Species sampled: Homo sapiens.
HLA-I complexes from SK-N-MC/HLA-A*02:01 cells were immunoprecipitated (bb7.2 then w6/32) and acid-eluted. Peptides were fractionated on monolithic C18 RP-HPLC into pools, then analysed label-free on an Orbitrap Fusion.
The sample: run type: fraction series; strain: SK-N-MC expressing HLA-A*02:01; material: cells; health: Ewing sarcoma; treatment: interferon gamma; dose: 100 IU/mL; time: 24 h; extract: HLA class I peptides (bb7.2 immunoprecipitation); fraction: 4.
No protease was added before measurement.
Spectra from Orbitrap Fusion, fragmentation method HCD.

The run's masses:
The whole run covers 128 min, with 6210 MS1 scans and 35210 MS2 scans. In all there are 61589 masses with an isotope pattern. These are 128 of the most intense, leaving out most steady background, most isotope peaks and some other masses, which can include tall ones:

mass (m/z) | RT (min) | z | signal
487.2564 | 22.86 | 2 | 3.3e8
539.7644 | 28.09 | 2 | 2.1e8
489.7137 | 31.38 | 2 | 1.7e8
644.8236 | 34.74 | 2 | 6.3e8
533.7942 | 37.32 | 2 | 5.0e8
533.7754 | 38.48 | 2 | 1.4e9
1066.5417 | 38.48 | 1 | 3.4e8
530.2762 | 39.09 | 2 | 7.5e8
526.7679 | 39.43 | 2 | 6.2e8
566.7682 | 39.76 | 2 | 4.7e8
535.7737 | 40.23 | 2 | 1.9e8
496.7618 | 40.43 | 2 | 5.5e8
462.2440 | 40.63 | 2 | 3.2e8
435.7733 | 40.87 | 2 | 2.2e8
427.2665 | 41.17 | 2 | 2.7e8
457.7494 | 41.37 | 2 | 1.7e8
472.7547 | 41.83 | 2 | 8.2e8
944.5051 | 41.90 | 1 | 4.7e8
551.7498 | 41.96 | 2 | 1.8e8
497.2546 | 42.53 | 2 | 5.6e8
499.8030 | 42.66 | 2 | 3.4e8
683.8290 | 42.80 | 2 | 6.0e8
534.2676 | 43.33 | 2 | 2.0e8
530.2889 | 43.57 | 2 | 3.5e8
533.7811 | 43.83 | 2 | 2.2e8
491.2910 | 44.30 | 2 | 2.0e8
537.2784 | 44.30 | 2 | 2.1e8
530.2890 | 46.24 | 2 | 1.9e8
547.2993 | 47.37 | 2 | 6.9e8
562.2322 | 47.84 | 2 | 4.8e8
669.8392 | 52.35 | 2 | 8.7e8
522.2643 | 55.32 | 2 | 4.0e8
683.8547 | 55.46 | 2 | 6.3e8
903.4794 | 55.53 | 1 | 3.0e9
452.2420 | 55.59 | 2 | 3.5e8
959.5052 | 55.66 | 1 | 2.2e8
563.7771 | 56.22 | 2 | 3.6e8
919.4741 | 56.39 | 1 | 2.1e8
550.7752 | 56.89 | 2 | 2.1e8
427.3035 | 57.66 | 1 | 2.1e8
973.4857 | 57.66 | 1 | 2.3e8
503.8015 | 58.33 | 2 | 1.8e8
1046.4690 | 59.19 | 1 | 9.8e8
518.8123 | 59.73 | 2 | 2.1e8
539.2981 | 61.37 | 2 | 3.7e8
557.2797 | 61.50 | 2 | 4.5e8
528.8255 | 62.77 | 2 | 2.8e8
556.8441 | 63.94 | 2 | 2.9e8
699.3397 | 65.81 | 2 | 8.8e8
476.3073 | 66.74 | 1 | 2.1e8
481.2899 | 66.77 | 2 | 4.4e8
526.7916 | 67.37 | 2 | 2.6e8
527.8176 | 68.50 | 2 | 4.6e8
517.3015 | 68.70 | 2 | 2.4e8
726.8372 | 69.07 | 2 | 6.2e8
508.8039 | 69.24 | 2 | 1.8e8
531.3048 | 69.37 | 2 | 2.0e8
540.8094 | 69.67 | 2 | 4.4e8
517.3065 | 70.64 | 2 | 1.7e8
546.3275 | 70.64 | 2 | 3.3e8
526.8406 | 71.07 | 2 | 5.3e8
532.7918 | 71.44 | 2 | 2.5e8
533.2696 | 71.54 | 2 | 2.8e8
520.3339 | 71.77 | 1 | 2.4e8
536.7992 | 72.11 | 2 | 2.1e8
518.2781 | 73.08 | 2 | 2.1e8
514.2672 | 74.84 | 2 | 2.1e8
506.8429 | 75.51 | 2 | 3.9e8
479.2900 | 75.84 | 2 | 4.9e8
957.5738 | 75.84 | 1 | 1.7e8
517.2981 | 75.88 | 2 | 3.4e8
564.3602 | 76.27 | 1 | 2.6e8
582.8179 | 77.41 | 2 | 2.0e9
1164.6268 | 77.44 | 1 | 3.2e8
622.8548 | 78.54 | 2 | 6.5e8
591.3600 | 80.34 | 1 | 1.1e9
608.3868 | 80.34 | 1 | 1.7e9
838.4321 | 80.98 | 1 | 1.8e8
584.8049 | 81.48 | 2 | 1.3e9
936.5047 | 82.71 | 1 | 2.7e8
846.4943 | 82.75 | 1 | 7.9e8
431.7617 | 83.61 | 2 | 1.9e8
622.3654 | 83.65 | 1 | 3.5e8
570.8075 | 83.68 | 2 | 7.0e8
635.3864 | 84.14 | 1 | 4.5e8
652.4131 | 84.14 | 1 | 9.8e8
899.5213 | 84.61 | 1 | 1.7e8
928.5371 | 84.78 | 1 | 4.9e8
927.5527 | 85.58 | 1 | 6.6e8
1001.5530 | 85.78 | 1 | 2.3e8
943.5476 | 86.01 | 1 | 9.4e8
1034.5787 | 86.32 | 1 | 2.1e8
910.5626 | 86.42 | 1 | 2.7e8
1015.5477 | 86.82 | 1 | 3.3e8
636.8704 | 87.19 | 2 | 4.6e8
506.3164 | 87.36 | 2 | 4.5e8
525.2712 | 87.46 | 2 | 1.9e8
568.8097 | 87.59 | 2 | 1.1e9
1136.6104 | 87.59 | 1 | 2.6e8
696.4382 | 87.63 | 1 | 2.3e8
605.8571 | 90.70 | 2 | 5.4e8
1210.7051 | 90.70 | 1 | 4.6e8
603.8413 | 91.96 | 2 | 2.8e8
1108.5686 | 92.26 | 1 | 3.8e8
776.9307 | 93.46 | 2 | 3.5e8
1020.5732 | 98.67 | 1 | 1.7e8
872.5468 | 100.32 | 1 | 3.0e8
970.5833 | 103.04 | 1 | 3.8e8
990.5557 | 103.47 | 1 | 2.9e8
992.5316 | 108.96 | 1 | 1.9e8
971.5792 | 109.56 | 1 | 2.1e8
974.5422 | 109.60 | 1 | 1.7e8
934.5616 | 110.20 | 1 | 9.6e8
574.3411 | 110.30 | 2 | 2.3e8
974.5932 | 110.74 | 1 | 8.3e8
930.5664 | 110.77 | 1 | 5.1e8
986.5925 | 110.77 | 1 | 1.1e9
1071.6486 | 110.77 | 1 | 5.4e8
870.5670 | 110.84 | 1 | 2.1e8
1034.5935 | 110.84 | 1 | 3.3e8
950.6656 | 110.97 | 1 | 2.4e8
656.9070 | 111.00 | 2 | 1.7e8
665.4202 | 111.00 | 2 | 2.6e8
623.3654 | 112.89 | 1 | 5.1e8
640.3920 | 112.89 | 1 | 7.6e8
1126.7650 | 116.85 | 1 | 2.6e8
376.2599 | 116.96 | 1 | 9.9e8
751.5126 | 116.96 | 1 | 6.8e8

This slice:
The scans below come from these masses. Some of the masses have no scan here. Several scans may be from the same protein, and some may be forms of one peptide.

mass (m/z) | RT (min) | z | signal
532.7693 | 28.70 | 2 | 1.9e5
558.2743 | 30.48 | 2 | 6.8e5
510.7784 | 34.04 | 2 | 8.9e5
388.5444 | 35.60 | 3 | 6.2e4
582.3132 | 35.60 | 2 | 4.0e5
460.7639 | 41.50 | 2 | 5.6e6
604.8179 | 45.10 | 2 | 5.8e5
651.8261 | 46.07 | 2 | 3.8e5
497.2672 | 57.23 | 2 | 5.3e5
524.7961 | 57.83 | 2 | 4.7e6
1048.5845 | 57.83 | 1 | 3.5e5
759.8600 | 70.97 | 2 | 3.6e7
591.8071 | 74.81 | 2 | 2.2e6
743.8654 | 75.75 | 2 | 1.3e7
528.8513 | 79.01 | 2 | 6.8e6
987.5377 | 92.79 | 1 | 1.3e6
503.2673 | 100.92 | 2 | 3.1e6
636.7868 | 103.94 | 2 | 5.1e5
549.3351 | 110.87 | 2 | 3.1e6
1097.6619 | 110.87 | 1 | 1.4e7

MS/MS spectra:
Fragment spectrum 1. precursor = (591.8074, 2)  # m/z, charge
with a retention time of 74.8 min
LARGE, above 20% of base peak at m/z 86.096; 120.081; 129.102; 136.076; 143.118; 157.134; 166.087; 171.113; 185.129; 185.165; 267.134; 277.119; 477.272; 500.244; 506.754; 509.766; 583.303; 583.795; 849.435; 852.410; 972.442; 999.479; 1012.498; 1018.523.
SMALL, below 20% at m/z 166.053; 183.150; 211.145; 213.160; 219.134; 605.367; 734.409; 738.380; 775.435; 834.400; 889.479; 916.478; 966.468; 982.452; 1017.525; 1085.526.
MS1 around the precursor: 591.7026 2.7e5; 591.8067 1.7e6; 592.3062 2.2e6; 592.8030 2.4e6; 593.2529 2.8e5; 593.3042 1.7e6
Fragment assignments:
imm. L/I	86.096
imm. F	120.081
imm. Y	136.076
a2	143.118
y1	166.087
b2	171.113
int. PL-CO	183.150
int. PL	211.145
y2	267.134
y4	477.272
y8 2+	506.754
y5	605.367
y6	734.409
y7	849.435
b8	916.478
y8	1012.498
b9	1017.525
Candidates:
- GLYDEKPLTF, confident, 99%
Probably mixed in: ALFDKSINEF/2 at m/z 592.31, with b2 185.129, b7 775.435, y7 852.410, b8 889.479, y8 999.479, b9 1018.523

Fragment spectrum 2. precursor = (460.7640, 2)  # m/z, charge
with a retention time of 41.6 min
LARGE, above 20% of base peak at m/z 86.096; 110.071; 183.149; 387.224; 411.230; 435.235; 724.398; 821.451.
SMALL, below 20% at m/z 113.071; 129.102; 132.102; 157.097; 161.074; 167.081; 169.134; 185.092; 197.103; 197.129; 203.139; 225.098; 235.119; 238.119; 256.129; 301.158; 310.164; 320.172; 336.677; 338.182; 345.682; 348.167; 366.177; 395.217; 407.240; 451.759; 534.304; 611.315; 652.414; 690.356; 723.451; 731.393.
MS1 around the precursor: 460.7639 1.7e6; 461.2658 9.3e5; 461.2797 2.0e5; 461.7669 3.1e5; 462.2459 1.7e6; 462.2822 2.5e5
Fragment assignments:
imm. L/I	86.096
imm. H	110.071
y1	132.102
int. PS-CO	157.097
int. PS-H2O	167.081
a2	169.134
int. PS	185.092
int. SH-CO	197.103
b2	197.129
y2	203.139
int. SH	225.098
int. HP	235.119
int. PSA-H2O	238.119
int. PSA	256.129
int. ISH-H2O	320.172
int. ISH	338.182
y4	387.224
b8 2+	395.217
y8 2+	411.230
int. PISH	435.235
p-H2O 2+	451.759
b5	534.304
y6	611.315
y7	724.398
y8	821.451
Candidates:
- VPISHPSAL, confident, 98%

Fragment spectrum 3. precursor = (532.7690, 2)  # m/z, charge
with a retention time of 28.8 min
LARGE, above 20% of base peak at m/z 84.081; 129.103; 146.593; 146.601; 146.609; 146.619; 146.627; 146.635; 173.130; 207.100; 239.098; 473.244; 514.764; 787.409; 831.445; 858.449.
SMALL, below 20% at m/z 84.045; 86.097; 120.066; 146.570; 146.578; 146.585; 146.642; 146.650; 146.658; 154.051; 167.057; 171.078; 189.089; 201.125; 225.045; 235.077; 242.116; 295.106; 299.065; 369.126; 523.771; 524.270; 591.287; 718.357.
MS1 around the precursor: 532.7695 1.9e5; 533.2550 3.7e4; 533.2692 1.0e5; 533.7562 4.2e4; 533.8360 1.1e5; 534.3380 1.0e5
Fragment assignments:
imm. K-NH3	84.081
imm. L/I	86.097
y1	120.066
a2	173.130
y2-H2O	189.089
b2	201.125
y2	207.100
b9 2+	473.244
p-H2O 2+	523.771
p-H2O 2+ 13C	524.270
b5	591.287
b7	787.409
b8	858.449
Candidates:
- SLM[Oxidation]KDPVAST, confident, 99%

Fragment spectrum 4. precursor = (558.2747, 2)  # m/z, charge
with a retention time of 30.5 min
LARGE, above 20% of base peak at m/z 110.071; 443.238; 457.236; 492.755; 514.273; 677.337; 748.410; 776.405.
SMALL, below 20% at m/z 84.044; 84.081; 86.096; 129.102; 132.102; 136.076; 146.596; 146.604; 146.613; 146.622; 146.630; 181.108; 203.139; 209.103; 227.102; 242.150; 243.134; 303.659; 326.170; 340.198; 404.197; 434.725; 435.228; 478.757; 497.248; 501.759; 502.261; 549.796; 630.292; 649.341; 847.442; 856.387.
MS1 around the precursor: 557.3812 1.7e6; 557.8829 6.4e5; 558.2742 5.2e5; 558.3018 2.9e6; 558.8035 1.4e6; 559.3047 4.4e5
Fragment assignments:
imm. E-H2O	84.044
imm. K-NH3	84.081
imm. L/I	86.096
y1	132.102
y2-H2O	242.150
y2-NH3	243.134
b3-CH4SO	340.198
b3	404.197
b5	630.292
b7	856.387
Candidates:
- KQM[Oxidation]PEPEQL, probable, 90%

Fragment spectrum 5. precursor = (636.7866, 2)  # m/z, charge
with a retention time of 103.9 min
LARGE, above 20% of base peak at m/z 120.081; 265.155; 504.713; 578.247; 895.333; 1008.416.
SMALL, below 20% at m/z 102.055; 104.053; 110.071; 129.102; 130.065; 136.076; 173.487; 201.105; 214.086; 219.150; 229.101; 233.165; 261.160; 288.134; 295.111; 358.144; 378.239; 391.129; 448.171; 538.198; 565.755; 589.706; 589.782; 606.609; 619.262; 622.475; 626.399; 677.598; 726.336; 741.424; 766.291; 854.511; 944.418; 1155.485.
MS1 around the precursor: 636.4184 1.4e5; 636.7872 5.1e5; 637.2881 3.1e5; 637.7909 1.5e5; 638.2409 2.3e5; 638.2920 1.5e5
Fragment assignments:
imm. E	102.055
imm. M	104.053
imm. F	120.081
int. PM-CO	201.105
int. PM	229.101
int. IF-CO	233.165
int. IF	261.160
y2	265.155
b2	295.111
int. PME	358.144
y3	378.239
int. M[Oxidation]QD	391.129
b4	538.198
b6	766.291
b7	895.333
b8-CH4SO	944.418
b8	1008.416
b9	1155.485
Candidates:
- FM[Oxidation]QDPMEIFV, confident, 99%

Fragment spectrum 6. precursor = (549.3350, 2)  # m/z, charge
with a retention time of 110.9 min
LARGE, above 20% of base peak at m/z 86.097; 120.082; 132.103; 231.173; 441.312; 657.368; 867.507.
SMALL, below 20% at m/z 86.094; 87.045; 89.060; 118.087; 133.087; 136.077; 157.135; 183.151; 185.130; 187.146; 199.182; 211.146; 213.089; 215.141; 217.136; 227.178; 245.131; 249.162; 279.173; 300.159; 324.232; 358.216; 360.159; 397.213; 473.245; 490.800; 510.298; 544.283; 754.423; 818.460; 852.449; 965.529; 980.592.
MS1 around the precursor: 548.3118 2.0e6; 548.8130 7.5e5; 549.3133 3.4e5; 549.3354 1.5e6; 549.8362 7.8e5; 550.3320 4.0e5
Fragment assignments:
imm. L/I	86.097
y1	118.087
imm. F	120.082
a2	157.135
int. IP-CO	183.151
b2	185.130
int. IL-CO	199.182
int. IP	211.146
int. DP	213.089
int. PF-CO	217.136
int. IL	227.178
y2	231.173
int. PF	245.131
b3	300.159
int. IPI	324.232
int. PFI	358.216
int. DPF	360.159
b4	397.213
y4	441.312
int. LDPF	473.245
b5	544.283
b6	657.368
b7	754.423
b8	867.507
b9	980.592
Candidates:
- ALDPFIPILV, confident, 99%

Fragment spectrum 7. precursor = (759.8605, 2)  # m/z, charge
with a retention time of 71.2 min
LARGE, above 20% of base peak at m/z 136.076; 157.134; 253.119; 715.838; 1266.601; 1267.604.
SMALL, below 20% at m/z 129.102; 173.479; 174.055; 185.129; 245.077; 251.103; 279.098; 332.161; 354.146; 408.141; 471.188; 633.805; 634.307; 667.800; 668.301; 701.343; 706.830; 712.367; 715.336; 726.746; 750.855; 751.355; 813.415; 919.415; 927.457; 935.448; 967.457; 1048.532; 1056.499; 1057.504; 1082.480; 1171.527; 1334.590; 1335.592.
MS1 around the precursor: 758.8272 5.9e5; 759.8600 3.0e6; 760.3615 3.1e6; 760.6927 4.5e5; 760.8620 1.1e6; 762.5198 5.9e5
Fragment assignments: nothing assigned
Candidates: none found

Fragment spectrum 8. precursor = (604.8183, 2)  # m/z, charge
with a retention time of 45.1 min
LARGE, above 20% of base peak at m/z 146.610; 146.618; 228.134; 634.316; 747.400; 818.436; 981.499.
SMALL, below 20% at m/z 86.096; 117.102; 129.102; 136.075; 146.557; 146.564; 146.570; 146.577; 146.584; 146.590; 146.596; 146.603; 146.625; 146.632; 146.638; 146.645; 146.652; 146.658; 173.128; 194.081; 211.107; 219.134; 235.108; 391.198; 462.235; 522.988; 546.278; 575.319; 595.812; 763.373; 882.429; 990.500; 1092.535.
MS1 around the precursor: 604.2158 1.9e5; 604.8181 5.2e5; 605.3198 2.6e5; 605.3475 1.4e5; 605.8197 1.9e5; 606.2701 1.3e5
Fragment assignments:
imm. L/I	86.096
imm. Y	136.075
b2-NH3	211.107
y2	219.134
b2	228.134
int. YA	235.108
b3	391.198
b4	462.235
b10 2+	546.278
b5	575.319
p-H2O 2+	595.812
y6	634.316
y7	747.400
y8	818.436
y9	981.499
b9	990.500
y10-NH3	1092.535
Candidates:
- VQYAIGRSDTV, confident, 99%

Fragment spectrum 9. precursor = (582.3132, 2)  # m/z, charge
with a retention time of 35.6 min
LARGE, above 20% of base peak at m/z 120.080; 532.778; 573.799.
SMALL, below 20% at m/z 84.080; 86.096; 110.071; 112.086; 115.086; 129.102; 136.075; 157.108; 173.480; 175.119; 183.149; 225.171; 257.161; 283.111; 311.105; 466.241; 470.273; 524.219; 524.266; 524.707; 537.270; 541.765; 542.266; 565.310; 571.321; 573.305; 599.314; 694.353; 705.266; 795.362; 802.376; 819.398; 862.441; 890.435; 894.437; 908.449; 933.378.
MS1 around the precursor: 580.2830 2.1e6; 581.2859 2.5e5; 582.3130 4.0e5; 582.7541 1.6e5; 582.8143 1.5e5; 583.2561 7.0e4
Fragment assignments:
imm. L/I	86.096
imm. R-NH3	112.086
imm. Y	136.075
y2-NH3	257.161
b4	470.273
y5	565.310
a5	571.321
p-H2O 2+	573.305
p-NH3 2+	573.799
b5	599.314
y6	694.353
b7-NH3	802.376
b7	819.398
a8	862.441
b8	890.435
y8	894.437
Candidates:
- RLAEEYGARV, confident, 99%

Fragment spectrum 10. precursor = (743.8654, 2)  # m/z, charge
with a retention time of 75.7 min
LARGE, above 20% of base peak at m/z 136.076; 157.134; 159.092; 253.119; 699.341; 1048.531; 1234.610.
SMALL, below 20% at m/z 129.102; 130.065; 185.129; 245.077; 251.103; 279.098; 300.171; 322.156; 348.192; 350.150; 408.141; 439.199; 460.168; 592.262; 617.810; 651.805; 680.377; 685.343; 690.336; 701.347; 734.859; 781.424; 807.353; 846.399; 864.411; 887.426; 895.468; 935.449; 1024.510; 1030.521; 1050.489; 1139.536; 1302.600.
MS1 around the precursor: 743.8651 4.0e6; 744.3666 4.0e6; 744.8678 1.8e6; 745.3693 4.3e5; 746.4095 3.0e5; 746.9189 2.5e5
Fragment assignments:
imm. Y	136.076
a2	157.134
imm. W	159.092
b2	185.129
int. DE	245.077
int. YD-CO	251.103
y2	253.119
int. YD	279.098
int. LW	300.171
int. WY-CO	322.156
b3	348.192
int. WY	350.150
int. YDE	408.141
y3	439.199
int. DENT	460.168
b5	592.262
b10 2+	617.810
y10 2+	651.805
y5	680.377
b11-H2O 2+	690.336
b11 2+	699.341
p-H2O 2+	734.859
y6	781.424
b7	807.353
y7	895.468
b8	935.449
y8	1024.510
b9-H2O	1030.521
b9	1048.531
y9	1139.536
b10	1234.610
y10	1302.600
Candidates:
- ALYDENTKLWYA, confident, 99%

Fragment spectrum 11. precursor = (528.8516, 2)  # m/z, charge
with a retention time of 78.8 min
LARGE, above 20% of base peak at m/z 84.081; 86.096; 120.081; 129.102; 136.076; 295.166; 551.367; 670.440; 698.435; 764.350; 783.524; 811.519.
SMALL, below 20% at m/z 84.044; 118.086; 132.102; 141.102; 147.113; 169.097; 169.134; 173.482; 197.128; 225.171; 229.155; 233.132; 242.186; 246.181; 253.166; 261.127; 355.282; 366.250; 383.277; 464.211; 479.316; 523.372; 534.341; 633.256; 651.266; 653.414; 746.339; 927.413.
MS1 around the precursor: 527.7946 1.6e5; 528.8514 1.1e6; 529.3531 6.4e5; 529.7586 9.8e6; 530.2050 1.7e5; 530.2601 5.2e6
Fragment assignments:
imm. K-NH3	84.081
imm. L/I	86.096
y1	118.086
imm. F	120.081
y2-NH3	229.155
y2	246.181
b2-NH3	253.166
a3	355.282
b3-NH3	366.250
b3	383.277
a5	523.372
b5-NH3	534.341
b5	551.367
a6	670.440
b6	698.435
a7	783.524
b7	811.519
Candidates:
- RLLPAFLKV, confident, 99%

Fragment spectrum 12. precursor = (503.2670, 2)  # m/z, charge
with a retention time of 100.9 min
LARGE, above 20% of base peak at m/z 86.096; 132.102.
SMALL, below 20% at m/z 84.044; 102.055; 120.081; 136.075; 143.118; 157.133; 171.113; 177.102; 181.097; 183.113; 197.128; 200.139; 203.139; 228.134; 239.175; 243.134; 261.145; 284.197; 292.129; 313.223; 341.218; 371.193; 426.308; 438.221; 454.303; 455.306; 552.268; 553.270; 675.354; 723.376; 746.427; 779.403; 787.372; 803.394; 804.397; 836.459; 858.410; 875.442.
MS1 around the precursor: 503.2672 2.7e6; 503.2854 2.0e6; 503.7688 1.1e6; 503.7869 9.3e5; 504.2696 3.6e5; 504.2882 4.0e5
Fragment assignments:
imm. E-H2O	84.044
imm. L/I	86.096
imm. E	102.055
imm. F	120.081
y1	132.102
a2	200.139
y2	203.139
b2	228.134
int. IE	243.134
a3	313.223
b3	341.218
b7	803.394
Candidates:
- NLIEGFEAL, likely, 75%
- INLFGEEAL, unlikely, 25%
Different peptides fit this precursor.

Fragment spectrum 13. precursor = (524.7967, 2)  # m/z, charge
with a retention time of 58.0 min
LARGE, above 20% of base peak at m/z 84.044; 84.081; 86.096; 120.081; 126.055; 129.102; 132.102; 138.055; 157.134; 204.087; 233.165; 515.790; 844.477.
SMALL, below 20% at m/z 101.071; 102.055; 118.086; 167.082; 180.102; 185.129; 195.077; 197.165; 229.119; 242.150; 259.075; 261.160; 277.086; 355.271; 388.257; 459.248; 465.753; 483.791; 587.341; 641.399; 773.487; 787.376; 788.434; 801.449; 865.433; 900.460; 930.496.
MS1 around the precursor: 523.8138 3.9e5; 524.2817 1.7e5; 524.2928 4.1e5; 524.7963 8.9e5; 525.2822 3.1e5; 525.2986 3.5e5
Fragment assignments:
imm. Q-NH3	84.044
imm. K-NH3	84.081
imm. L/I	86.096
imm. Q	101.071
imm. F	120.081
y1	132.102
a2	233.165
y2-H2O	242.150
b2	261.160
y3	388.257
b8 2+	459.248
p-H2O 2+	515.790
y6	641.399
y7	788.434
b8-NH3	900.460
Candidates:
- FLM[Oxidation]GPVKQL, confident, 99%

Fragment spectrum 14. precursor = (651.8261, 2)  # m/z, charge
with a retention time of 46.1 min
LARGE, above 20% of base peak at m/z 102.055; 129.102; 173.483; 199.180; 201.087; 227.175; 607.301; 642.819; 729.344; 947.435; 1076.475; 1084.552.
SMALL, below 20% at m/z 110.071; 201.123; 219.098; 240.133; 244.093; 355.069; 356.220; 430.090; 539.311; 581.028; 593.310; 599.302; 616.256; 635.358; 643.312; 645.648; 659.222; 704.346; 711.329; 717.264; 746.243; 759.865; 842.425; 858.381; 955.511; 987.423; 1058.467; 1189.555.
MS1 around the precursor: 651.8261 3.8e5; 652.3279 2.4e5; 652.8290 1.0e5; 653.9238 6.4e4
Fragment assignments:
imm. E	102.055
a2	199.180
y2-H2O	201.087
y2	219.098
b2	227.175
int. EN	244.093
b3	356.220
b5	599.302
b10 2+	607.301
p-H2O 2+	642.819
p-NH3 2+	643.312
y6	704.346
b7	842.425
y8	947.435
b8	955.511
y9-H2O	1058.467
y9	1076.475
b9	1084.552
y10	1189.555
Candidates:
- ILENEKDLEEA, confident, 99%

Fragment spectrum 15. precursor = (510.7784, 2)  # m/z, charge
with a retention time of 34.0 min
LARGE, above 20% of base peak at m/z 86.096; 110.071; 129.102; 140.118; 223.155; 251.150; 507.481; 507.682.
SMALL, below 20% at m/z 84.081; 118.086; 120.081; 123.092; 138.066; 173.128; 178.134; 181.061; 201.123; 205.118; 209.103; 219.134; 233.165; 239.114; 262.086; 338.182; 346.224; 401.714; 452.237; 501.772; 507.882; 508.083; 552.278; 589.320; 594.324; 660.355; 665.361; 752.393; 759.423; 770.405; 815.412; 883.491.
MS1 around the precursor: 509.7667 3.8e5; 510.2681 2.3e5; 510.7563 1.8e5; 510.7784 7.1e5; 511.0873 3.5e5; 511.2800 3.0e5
Fragment assignments:
imm. L/I	86.096
imm. H	110.071
y1	118.086
y2-H2O	201.123
int. AH	209.103
y2	219.134
a2	223.155
int. HT	239.114
b2	251.150
y3-H2O	338.182
b3-H2O	346.224
b7 2+	401.714
b8 2+	452.237
p-H2O 2+	501.772
b5	594.324
b6	665.361
y7-H2O	752.393
y7	770.405
y8	883.491
Candidates:
- HLITEAHTV, confident, 99%

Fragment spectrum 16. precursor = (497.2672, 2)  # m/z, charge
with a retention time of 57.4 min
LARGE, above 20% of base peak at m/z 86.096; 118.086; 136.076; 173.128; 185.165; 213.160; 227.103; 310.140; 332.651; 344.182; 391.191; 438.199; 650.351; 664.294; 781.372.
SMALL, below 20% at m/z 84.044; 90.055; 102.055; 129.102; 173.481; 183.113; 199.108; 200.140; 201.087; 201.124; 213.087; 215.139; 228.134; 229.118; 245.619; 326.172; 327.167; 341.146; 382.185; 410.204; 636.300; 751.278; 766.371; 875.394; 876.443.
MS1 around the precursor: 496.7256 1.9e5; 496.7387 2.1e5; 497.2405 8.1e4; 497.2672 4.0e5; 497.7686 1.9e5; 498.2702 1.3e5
Fragment assignments:
imm. E-H2O	84.044
imm. L/I	86.096
imm. E	102.055
y1	118.086
a2	185.165
int. PE-CO	199.108
int. PD	213.087
b2	213.160
int. PE	227.103
y2-H2O	229.118
int. PPD	310.140
y3-H2O	326.172
int. PDQ	341.146
y3	344.182
int. PPDQ	438.199
b6	650.351
int. PPDQPE	664.294
y7	781.372
b8	876.443
Candidates:
- LVPPDQPEV, probable, 90%

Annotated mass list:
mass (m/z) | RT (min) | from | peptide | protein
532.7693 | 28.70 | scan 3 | SLM[Oxidation]KDPVAST | PLTP
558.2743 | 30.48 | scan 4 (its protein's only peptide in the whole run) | KQM[Oxidation]PEPEQL | DIAPH1 (rests on one peptide)
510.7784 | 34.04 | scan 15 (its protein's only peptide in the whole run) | HLITEAHTV | FHIP2B (rests on one peptide)
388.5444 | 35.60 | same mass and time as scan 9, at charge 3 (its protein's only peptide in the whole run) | RLAEEYGARV | IGHMBP2 (rests on one peptide)
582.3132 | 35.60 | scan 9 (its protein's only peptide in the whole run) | RLAEEYGARV | IGHMBP2 (rests on one peptide)
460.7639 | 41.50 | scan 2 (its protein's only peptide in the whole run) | VPISHPSAL | POU4F2 (rests on one peptide)
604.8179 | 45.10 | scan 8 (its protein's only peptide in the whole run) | VQYAIGRSDTV | CSTF1 (rests on one peptide)
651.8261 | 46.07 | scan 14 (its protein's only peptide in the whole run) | ILENEKDLEEA | TBCA (rests on one peptide)
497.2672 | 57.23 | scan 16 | LVPPDQPEV | PLTP
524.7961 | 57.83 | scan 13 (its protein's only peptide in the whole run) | FLM[Oxidation]GPVKQL | SFT2D1 (or a close relative) (rests on one peptide)
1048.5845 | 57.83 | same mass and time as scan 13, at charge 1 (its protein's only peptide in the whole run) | FLM[Oxidation]GPVKQL | SFT2D1 (or a close relative) (rests on one peptide)
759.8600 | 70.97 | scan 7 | unlabelled | -
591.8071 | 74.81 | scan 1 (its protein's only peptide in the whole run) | GLYDEKPLTF | NRDE2 (rests on one peptide)
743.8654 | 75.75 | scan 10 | ALYDENTKLWYA | JAK1
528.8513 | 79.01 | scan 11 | RLLPAFLKV | POLR3B
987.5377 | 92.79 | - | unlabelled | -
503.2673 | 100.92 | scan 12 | NLIEGFEAL (uncertain) | JAK1, if the peptide is right
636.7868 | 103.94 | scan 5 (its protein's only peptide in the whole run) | FM[Oxidation]QDPMEIFV | DDX39B (rests on one peptide)
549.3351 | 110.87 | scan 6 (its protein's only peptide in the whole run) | ALDPFIPILV | DAP3 (rests on one peptide)
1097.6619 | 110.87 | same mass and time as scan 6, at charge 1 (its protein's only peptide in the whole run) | ALDPFIPILV | DAP3 (rests on one peptide)

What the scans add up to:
- Scans 3 and 16: 2 peptides of Phospholipid transfer protein (PLTP, P55058). These scans cover residues 218-227 and 354-362 of its 493 residues.